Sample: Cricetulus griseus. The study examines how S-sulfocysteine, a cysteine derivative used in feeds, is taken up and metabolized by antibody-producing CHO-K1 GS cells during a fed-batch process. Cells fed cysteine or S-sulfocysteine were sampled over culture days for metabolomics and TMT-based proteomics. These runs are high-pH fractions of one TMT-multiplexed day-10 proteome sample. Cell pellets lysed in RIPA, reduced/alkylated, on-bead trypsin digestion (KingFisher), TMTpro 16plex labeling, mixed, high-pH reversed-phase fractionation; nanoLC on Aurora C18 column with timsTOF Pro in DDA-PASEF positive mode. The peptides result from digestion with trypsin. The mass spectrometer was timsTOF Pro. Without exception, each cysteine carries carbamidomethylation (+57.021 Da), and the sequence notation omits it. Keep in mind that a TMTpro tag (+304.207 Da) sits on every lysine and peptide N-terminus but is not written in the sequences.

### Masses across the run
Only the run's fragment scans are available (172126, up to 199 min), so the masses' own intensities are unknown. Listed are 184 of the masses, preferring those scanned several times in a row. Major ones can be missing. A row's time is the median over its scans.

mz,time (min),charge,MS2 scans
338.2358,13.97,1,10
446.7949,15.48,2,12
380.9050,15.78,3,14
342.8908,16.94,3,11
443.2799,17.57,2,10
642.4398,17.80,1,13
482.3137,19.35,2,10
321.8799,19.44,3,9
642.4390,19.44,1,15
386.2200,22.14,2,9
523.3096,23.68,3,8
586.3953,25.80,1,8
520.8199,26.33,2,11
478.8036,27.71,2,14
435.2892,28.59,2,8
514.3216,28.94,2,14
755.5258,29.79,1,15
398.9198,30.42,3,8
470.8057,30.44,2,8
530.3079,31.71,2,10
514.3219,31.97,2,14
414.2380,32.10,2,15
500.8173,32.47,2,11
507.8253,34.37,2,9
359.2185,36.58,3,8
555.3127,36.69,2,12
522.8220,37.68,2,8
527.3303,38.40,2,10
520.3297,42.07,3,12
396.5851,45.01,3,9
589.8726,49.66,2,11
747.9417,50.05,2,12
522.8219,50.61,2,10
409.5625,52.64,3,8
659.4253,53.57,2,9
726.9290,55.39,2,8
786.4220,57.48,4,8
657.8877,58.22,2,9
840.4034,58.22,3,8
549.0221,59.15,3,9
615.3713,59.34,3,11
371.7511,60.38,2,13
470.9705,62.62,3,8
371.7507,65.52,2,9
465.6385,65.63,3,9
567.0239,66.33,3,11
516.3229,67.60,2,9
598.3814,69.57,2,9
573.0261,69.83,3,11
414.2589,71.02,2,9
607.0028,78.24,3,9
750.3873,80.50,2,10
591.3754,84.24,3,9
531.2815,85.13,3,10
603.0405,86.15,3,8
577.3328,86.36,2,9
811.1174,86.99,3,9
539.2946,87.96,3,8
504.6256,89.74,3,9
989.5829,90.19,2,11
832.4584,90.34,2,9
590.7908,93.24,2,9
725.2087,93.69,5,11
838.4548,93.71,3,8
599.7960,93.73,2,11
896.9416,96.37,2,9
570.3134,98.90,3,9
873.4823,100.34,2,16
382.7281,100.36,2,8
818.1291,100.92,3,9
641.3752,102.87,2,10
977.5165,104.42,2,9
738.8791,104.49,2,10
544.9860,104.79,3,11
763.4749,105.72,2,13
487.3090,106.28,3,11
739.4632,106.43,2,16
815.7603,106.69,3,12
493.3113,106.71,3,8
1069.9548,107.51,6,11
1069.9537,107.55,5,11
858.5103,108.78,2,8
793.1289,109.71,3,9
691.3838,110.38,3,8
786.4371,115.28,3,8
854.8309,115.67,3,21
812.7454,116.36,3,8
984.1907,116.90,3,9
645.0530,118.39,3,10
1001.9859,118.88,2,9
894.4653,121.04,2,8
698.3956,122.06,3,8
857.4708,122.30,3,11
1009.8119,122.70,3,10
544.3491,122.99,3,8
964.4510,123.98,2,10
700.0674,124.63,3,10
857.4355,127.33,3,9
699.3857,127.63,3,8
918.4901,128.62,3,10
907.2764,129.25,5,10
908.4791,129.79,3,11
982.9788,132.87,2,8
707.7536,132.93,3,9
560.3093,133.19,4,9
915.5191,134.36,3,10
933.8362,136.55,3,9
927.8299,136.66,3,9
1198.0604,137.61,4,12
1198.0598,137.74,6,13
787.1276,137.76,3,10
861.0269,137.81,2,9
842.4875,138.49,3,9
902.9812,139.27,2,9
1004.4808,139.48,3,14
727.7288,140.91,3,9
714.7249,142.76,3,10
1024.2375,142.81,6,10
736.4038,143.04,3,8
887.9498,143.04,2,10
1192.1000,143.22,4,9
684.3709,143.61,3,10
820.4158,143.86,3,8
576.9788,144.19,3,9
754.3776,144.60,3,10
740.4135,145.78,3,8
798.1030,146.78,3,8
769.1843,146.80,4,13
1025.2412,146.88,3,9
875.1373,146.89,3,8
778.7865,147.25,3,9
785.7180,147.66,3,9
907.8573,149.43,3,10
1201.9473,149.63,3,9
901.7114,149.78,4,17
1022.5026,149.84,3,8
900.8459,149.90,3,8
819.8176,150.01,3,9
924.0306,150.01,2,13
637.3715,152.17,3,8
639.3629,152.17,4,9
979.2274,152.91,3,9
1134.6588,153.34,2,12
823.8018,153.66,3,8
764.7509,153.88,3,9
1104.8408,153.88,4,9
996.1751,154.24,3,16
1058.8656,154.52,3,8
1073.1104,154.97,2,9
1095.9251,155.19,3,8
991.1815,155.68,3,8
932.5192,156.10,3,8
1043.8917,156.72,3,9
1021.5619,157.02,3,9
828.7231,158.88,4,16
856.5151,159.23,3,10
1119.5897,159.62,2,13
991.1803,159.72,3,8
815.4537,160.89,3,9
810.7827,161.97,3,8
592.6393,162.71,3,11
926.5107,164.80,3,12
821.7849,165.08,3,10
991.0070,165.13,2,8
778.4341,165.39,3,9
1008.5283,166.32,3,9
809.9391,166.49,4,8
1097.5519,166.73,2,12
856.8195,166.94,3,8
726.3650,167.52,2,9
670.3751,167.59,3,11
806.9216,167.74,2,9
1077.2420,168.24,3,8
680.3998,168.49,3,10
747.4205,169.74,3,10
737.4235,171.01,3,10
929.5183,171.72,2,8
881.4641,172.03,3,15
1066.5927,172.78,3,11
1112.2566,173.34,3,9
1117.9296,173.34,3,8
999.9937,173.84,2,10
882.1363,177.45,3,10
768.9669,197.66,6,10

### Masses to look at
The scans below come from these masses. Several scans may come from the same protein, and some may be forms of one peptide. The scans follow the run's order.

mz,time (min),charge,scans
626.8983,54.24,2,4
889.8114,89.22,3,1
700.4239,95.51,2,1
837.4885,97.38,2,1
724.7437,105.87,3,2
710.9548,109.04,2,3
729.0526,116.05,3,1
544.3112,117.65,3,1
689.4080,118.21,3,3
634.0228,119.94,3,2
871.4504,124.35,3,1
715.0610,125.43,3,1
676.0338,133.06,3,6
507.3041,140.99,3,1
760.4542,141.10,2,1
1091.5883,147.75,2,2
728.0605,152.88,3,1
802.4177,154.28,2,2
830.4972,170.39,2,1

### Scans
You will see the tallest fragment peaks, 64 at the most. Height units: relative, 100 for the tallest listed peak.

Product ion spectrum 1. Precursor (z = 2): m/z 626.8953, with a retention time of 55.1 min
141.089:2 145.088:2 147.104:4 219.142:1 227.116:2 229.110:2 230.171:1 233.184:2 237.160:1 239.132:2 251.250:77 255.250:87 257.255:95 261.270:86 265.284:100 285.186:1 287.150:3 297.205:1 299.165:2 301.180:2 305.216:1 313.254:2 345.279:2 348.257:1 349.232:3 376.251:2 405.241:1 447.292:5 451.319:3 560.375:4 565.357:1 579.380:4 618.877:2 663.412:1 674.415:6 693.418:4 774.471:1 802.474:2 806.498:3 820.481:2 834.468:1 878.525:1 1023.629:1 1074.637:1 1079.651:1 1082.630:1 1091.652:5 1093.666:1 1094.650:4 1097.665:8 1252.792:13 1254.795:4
Proposed peptide: AIAQGGK [35%]
Peak identities:
305.216 cleaved tag
348.257 a1
376.251 b1
451.319 y1
560.375 b3
565.357 y3
693.418 y4
802.474 b6
1252.792 precursor

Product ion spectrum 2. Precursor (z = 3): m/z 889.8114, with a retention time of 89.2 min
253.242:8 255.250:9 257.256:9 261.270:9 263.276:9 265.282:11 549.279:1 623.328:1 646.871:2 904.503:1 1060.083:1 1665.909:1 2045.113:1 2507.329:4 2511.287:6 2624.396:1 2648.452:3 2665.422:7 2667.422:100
Proposed peptide: SGSSPPVSGTVDKPVDLCTR [60%]
Peak identities:
549.279 y4
623.328 b4
646.871 y8++
904.503 b13++
1060.083 b16++
2045.113 y16
2667.422 precursor

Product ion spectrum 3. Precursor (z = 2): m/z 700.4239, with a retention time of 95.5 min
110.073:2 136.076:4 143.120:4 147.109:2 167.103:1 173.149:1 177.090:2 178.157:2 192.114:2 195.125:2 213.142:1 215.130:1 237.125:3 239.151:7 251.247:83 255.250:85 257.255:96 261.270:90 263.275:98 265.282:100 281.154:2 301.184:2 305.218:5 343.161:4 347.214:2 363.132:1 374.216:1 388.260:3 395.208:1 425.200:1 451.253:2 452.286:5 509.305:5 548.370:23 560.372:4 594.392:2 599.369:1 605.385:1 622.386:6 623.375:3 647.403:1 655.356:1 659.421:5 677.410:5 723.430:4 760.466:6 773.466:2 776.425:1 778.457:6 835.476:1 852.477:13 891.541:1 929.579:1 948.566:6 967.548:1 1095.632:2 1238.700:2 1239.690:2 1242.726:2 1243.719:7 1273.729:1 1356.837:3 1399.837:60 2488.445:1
Proposed peptide: FGITEPK [90%]
Peak identities:
452.286 b1
509.305 b2
548.370 y2
594.392 a3
622.386 b3
677.410 y3
723.430 b4
778.457 y4
852.477 b5
891.541 y5
948.566 y6
1399.837 precursor

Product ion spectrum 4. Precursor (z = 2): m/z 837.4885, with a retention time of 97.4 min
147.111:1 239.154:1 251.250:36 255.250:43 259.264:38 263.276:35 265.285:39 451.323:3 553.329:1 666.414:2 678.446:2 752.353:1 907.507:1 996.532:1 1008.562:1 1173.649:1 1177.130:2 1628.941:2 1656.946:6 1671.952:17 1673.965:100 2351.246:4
Proposed peptide: TFLTNDQVK [90%]
Peak identities:
451.323 y1
553.329 b2
666.414 b3
678.446 y3
907.507 y5
996.532 b6
1008.562 y6
1673.965 precursor

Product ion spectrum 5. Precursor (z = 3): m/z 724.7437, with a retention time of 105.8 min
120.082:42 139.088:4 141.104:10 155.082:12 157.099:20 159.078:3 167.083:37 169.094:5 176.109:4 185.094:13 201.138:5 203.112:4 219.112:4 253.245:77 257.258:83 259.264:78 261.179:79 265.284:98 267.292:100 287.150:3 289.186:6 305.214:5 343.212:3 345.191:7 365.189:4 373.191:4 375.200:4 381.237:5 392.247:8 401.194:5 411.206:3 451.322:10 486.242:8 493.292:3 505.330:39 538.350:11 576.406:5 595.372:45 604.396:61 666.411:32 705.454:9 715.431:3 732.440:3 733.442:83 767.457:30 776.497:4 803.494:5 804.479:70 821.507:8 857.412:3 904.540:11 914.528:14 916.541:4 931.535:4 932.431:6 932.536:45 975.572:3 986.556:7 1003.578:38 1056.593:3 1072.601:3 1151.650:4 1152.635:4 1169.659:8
Proposed peptide: SIVEAQAPSAFTAGSK [99%]
Peak identities:
120.082 immonium F
157.099 int PS-CO
159.078 int SA
167.083 int PS-H2O
185.094 int PS
219.112 int AF
289.186 y3-H2O++
305.214 cleaved tag
392.247 b1
451.322 y1
493.292 y7++
505.330 b2
538.350 y2
576.406 a3
595.372 y3
604.396 b3
666.411 y4
715.431 b4-H2O
733.442 b4
767.457 y5
804.479 b5
904.540 a6
914.528 y6
932.536 b6
986.556 b7-NH3
1003.578 b7
1072.601 y8
1151.650 y9-H2O
1152.635 y9-NH3
1169.659 y9

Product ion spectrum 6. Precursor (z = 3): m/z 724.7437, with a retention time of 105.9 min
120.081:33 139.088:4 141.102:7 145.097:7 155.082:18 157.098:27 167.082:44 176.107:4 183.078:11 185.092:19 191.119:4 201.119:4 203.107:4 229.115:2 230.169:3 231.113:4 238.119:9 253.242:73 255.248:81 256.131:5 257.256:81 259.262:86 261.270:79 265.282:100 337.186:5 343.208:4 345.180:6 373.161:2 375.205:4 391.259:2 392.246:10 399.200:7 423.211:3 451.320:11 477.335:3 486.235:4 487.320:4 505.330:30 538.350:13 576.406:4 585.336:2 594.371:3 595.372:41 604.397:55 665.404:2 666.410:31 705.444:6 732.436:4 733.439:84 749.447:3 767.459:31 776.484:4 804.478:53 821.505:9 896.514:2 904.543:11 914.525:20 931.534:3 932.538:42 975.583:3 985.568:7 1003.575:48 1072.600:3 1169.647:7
The same precursor as scan 5 and at about the same time. Shared peaks include that scan's y1, y2, y3, y4, y5, y6, y8 and y9.
Proposed peptide: SIVEAQAPSAFTAGSK [99%]
Peak identities:
120.081 immonium F
157.098 int PS-CO
167.082 int PS-H2O
185.092 int PS
238.119 int APS-H2O
256.131 int APS
392.246 b1
451.320 y1
477.335 a2
487.320 b2-H2O
505.330 b2
538.350 y2
576.406 a3
595.372 y3
604.397 b3
666.410 y4
705.444 a4
733.439 b4
749.447 y5-H2O
767.459 y5
776.484 a5
804.478 b5
896.514 y6-H2O
904.543 a6
914.525 y6
932.538 b6
975.583 a7
985.568 y7
1003.575 b7
1072.600 y8
1169.647 y9

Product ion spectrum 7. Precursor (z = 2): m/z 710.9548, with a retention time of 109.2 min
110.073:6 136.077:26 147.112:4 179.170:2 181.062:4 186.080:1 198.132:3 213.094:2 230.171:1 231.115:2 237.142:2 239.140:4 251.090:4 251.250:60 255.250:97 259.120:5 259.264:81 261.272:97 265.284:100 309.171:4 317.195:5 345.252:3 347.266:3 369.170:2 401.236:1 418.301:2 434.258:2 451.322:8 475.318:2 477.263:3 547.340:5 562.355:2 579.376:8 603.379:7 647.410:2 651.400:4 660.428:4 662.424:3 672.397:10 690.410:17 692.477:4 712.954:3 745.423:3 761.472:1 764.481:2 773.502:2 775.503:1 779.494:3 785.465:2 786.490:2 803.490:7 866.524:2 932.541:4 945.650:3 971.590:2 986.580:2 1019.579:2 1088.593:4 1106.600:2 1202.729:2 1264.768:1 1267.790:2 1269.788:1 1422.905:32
Proposed peptide: no peptide assigned

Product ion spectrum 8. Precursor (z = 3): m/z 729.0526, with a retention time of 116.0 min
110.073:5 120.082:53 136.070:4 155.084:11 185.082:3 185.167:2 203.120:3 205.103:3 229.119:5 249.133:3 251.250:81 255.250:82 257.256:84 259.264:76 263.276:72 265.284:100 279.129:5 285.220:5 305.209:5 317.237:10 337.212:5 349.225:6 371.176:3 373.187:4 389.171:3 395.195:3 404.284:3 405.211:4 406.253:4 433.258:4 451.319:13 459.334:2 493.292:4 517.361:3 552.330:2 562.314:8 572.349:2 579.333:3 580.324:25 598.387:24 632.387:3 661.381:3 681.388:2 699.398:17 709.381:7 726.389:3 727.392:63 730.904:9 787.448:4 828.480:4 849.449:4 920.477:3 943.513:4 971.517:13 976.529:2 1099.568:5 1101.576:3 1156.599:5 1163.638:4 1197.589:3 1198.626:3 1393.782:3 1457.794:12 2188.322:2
Proposed peptide: TSSFPFQGSNTEFK [99%]
Peak identities:
120.082 immonium F
373.187 int PFQ
451.319 y1
493.292 b2
552.330 a3
562.314 b3-H2O
580.324 b3
598.387 y2
699.398 a4
709.381 b4-H2O
727.392 b4
828.480 y4
943.513 a6
971.517 b6
1099.568 b7
1156.599 b8
1197.589 y8-NH3

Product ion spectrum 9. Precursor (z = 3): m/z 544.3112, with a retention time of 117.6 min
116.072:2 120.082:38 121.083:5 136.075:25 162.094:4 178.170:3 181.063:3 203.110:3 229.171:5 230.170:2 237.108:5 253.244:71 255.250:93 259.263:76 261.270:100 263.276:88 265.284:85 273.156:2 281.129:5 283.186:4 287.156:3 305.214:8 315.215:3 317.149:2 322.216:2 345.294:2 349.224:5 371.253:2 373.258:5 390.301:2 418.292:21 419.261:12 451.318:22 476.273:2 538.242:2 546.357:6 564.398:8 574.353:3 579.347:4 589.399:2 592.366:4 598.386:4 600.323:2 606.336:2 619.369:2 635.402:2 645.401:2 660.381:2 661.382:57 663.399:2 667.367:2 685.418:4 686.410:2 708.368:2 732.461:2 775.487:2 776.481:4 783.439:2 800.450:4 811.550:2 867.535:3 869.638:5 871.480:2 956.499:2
Proposed peptide: LQDVADSFK [99%]
Peak identities:
120.082 immonium F
305.214 cleaved tag
390.301 a1
451.318 y1
546.357 b2
598.386 y2
661.382 b3
685.418 y3
800.450 y4
871.480 y5

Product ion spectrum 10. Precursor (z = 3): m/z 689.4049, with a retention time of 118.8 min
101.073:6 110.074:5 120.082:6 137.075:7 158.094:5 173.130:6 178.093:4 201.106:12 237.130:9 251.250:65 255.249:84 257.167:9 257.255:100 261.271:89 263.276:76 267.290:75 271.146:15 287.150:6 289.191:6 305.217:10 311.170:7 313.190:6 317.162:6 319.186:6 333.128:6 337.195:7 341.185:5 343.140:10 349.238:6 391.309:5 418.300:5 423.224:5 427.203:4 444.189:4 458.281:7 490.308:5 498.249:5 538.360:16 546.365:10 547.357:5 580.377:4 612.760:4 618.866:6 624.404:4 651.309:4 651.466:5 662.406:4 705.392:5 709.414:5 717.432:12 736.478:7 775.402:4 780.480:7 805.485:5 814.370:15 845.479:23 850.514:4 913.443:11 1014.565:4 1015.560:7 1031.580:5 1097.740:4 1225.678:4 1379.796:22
Proposed peptide: LQNGQVSLAAELSK [90%]
Peak identities:
305.217 cleaved tag
418.300 b1
538.360 y2
546.365 b2
717.432 b4
780.480 y4
845.479 b5
1014.565 b7-NH3
1031.580 b7

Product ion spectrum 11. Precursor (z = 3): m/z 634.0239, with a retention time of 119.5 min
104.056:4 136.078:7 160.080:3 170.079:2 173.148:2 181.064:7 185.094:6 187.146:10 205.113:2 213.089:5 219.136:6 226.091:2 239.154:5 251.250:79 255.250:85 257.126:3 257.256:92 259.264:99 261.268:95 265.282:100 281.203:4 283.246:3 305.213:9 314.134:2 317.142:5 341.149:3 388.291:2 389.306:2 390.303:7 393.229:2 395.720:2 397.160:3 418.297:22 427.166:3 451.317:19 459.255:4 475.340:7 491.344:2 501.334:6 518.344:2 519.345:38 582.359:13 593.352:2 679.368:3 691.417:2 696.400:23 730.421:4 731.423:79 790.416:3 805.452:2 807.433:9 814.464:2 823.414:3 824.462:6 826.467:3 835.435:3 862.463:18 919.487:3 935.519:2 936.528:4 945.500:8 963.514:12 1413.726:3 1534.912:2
Proposed peptide: ITPDMTLQNMK [99%]
Peak identities:
305.213 cleaved tag
314.134 int TPD
390.303 a1
418.297 b1
451.317 y1
501.334 b2-H2O
519.345 b2
582.359 y2
679.368 y3-NH3
696.400 y3
731.423 b4
807.433 y4-NH3
824.462 y4
862.463 b5
935.519 a6
945.500 b6-H2O
963.514 b6

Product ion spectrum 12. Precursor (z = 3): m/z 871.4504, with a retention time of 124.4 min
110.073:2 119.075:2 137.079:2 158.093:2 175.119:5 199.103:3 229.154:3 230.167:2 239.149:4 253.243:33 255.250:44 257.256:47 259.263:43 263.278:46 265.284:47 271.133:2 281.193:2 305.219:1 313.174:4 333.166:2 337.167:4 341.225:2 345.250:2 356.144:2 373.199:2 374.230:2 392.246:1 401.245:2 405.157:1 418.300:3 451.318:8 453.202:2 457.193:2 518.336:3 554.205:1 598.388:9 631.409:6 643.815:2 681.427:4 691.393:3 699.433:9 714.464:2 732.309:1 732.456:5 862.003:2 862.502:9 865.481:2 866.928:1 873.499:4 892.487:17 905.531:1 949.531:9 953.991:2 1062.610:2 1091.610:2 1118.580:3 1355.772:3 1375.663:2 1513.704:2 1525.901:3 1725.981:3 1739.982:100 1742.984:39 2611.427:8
Proposed peptide: NVITCPEEESSLSYTFK [90%]
Peak identities:
451.318 y1
598.388 y2
631.409 b3
681.427 y3-H2O
699.433 y3
732.456 b4
862.502 y4
892.487 b5
949.531 y5
1062.610 y6
1118.580 b7

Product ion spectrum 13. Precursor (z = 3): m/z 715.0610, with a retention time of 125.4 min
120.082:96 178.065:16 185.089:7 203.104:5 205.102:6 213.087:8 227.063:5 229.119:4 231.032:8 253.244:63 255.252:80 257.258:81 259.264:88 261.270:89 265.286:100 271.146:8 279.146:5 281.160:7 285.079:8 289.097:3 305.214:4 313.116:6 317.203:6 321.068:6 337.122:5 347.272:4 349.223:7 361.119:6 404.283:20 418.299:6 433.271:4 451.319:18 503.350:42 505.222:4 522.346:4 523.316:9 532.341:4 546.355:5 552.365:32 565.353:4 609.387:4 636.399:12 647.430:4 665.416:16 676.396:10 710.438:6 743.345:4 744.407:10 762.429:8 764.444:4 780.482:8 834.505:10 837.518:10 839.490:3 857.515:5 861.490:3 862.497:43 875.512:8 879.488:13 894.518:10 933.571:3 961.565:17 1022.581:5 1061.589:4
Proposed peptide: VVPDFVCQGGDITK [99%]
Peak identities:
120.082 immonium F
305.214 cleaved tag
404.283 b1
451.319 y1
503.350 b2
552.365 y2
780.482 y4
834.505 a5
862.497 b5
894.518 y6
933.571 a6
961.565 b6
1022.581 y7

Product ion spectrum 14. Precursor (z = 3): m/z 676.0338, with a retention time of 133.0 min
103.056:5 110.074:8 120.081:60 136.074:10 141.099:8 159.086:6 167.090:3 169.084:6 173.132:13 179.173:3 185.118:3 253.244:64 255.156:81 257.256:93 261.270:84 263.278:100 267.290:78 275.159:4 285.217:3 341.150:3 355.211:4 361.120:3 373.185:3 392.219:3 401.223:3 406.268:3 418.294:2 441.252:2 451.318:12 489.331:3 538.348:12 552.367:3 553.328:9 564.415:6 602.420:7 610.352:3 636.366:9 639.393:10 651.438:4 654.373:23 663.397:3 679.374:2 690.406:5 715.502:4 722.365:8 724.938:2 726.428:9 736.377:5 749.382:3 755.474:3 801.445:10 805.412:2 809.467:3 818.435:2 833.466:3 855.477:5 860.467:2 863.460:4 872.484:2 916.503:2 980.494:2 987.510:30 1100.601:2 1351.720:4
Proposed peptide: TFTFADLAESTSK [99%]
Peak identities:
120.081 immonium F
355.211 y4-NH3++
406.268 b1
451.318 y1
538.348 y2
553.328 b2
636.366 b3-H2O
639.393 y3
654.373 b3
726.428 y4
801.445 b4
855.477 y5
872.484 b5
987.510 b6
1100.601 b7

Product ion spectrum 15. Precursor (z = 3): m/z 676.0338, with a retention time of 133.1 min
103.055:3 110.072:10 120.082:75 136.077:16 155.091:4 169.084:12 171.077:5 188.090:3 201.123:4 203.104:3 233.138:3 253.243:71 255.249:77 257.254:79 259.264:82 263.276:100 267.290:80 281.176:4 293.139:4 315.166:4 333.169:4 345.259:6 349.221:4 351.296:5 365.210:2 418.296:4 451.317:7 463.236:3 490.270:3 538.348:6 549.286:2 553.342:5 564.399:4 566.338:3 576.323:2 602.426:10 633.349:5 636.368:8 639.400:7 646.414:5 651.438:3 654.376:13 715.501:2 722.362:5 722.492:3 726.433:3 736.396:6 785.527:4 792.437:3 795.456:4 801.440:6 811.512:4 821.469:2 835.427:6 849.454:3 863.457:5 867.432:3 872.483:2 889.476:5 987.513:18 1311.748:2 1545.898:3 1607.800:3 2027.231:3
Same precursor as scan 14 and at about the same time. Shared peaks include that scan's b3, b4, b5, b6, y1, y2, y3 and y4.
Proposed peptide: TFTFADLAESTSK [90%]
Peak identities:
120.082 immonium F
451.317 y1
538.348 y2
636.368 b3-H2O
639.400 y3
654.376 b3
726.433 y4
801.440 b4
872.483 b5
987.513 b6

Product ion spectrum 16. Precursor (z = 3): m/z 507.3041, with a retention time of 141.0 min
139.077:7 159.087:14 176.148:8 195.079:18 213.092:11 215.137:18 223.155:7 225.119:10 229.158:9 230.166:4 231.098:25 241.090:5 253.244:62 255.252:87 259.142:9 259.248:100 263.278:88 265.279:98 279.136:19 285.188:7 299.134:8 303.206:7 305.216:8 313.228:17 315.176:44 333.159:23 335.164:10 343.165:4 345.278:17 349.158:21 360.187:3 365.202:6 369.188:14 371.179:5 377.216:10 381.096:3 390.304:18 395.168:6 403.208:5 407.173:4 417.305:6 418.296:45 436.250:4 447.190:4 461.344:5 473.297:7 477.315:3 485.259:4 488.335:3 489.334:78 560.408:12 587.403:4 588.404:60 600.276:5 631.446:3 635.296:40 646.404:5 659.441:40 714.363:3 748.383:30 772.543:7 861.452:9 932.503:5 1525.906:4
Proposed peptide: IAVAILEETTR [99%]
Peak identities:
259.142 y2-NH3
305.216 cleaved tag
360.187 y3-NH3
377.216 y3
390.304 a1
418.296 b1
461.344 a2
485.259 int ILEE
489.334 b2
560.408 a3
588.404 b3
631.446 a4
635.296 y5
659.441 b4
748.383 y6
932.503 y8

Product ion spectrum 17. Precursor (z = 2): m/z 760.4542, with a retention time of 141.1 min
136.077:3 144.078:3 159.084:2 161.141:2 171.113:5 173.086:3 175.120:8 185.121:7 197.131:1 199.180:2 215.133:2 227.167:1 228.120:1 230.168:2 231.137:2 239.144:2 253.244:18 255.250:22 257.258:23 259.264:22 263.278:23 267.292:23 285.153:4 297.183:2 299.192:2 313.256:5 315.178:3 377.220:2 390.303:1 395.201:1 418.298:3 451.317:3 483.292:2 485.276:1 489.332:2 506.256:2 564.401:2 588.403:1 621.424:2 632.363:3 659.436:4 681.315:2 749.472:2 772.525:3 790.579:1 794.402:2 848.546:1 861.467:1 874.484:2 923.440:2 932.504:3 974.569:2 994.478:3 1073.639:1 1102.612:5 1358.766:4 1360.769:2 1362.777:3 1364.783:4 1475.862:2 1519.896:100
Same neutral mass as scan 16, at another charge and at about the same time. Shared peaks include scan 16's b1, b2, b3, b4 and y8.
Proposed peptide: IAVAILEETTR [90%]
Peak identities:
175.120 y1
390.303 a1
418.298 b1
489.332 b2
506.256 y4
588.403 b3
659.436 b4
772.525 b5
861.467 y7
932.504 y8
1102.612 y10
1519.896 precursor
Another precursor seems to contribute: ESCLEAYTGIVQGLK (3+, m/z 759.42): y1 451.317, y2 564.401, y3 621.424, b3 681.315, b4 794.402, y5 848.546, b5 923.440, b6 994.478

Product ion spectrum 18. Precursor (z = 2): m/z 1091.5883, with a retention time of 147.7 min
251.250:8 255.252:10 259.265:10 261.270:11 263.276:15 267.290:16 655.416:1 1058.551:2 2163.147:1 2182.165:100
Proposed peptide: DGFSFSIPVSADGFK [60%]
Peak identities:
655.416 y3
1058.551 b7
2182.165 precursor

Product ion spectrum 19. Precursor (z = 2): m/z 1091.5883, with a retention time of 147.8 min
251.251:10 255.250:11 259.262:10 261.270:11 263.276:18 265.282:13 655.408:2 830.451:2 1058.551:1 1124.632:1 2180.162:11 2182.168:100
Proposed peptide: DGFSFSIPVSADGFK [60%]
Peak identities:
655.408 y3
1058.551 b7
1124.632 y8
2182.168 precursor

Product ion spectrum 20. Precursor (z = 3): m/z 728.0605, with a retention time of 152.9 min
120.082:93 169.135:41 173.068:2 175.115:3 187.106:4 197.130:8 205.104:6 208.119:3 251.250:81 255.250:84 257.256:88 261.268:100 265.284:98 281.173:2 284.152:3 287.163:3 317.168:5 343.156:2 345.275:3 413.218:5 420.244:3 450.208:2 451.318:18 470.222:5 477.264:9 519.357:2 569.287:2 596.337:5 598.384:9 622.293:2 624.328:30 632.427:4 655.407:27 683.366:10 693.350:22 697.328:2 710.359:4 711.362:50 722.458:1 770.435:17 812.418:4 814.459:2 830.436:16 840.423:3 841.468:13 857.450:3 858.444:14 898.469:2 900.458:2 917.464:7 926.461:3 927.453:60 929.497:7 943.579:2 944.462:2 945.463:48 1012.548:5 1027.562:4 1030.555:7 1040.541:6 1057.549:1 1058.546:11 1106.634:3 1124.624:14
Proposed peptide: DGFSFSIPVSADGFK [99%]
Peak identities:
120.082 immonium F
169.135 int PV-CO
187.106 int VS
197.130 int PV
420.244 b1
451.318 y1
470.222 int PVSAD
477.264 b2
596.337 a3
598.384 y2
624.328 b3
655.407 y3
683.366 a4
693.350 b4-H2O
711.362 b4
770.435 y4
840.423 b5-H2O
841.468 y5
917.464 a6
927.453 b6-H2O
945.463 b6
1027.562 y7
1030.555 a7
1040.541 b7-H2O
1058.546 b7
1124.624 y8

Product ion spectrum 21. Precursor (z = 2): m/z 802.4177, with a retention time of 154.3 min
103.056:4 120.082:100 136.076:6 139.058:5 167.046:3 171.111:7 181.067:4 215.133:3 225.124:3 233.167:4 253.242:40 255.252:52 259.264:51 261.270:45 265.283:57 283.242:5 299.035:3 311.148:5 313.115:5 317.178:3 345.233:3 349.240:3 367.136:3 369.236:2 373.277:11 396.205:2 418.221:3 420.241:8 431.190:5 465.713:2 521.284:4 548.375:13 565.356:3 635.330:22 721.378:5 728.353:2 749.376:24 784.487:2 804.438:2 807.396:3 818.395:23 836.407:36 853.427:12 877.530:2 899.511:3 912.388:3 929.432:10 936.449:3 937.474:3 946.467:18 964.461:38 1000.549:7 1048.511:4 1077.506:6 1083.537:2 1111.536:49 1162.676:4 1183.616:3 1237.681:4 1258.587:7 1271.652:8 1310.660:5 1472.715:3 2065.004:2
Proposed peptide: DTNNSQFFITL [99%]
Peak identities:
120.082 immonium F
420.241 b1
521.284 b2
635.330 b3
721.378 a4
749.376 b4
818.395 b5-H2O
836.407 b5
946.467 b6-H2O
964.461 b6
1083.537 y9
1111.536 b7
1258.587 b8
1472.715 b10

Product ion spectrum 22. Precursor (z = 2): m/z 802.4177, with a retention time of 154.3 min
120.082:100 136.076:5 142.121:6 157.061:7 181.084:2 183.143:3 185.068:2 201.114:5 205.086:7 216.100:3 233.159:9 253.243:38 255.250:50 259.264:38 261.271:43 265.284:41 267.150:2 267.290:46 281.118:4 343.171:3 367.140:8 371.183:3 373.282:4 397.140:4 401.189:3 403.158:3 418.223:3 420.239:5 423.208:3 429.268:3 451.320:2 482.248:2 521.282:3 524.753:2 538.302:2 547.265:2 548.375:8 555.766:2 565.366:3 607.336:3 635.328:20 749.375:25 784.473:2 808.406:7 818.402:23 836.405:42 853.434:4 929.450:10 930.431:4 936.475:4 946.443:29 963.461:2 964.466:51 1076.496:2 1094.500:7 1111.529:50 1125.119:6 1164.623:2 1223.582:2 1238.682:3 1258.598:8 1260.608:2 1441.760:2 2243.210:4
Same precursor as scan 21 and at about the same time. Recurring here: that scan's b1, b2, b3, b4, b5, b6, b7 and b8.
Proposed peptide: DTNNSQFFITL [99%]
Peak identities:
120.082 immonium F
420.239 b1
521.282 b2
607.336 a3
635.328 b3
749.375 b4
808.406 a5
818.402 b5-H2O
836.405 b5
946.443 b6-H2O
964.466 b6
1094.500 b7-NH3
1111.529 b7
1258.598 b8

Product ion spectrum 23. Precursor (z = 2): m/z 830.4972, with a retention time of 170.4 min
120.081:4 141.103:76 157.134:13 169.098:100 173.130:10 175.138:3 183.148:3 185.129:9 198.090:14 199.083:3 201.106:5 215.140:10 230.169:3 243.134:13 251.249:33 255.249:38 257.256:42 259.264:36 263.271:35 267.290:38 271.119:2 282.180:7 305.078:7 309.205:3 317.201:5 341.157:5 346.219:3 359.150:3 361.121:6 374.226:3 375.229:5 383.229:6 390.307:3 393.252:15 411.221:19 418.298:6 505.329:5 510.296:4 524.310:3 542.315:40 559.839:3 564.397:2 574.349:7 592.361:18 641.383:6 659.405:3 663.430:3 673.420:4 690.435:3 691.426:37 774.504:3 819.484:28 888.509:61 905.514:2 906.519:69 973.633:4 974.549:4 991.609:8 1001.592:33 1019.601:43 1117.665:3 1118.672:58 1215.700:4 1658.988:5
Proposed peptide: none found

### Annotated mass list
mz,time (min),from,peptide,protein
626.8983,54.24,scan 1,AIAQGGK (only a guess),"Titin (G3HAC6), if the peptide is right"
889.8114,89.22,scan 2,SGSSPPVSGTVDKPVDLCTR (uncertain),"Ranbp2, if the peptide is right"
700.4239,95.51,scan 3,FGITEPK,Ranbp2
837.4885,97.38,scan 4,TFLTNDQVK,Ranbp2
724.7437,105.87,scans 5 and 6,SIVEAQAPSAFTAGSK,Ranbp2
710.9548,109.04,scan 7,unknown,-
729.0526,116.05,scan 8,TSSFPFQGSNTEFK,Ranbp2
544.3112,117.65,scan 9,LQDVADSFK,Ranbp2
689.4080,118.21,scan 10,LQNGQVSLAAELSK,Ranbp2
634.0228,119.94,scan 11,ITPDMTLQNMK,Ranbp2
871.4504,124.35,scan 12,NVITCPEEESSLSYTFK,Ranbp2
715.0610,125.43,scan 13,VVPDFVCQGGDITK,Ranbp2
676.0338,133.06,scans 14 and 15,TFTFADLAESTSK,Ranbp2
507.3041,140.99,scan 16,IAVAILEETTR,Ranbp2
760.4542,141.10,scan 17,IAVAILEETTR,Ranbp2
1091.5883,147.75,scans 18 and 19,DGFSFSIPVSADGFK (uncertain),"Ranbp2, if the peptide is right"
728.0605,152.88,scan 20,DGFSFSIPVSADGFK,Ranbp2
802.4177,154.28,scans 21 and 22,DTNNSQFFITL,Ranbp2
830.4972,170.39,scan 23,unknown,-

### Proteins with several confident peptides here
- Scans 3, 4, 5, 6, 8, 9, 10, 11, 12, 13, 14, 15, 16, 17, 20, 21 and 22: 13 peptides of E3 SUMO-protein ligase RanBP2 (Ranbp2, A0A8C2QC64). These scans cover residues 1688-1703, 1729-1735, 1746-1759, 1763-1777, 1822-1834, 2060-2068, 2264-2274, 2303-2311, 2345-2355, 2472-2488, 2917-2930, 2986-2999 and 3036-3046 of its 3094 residues. Scans 2, 18 and 19 may belong here too.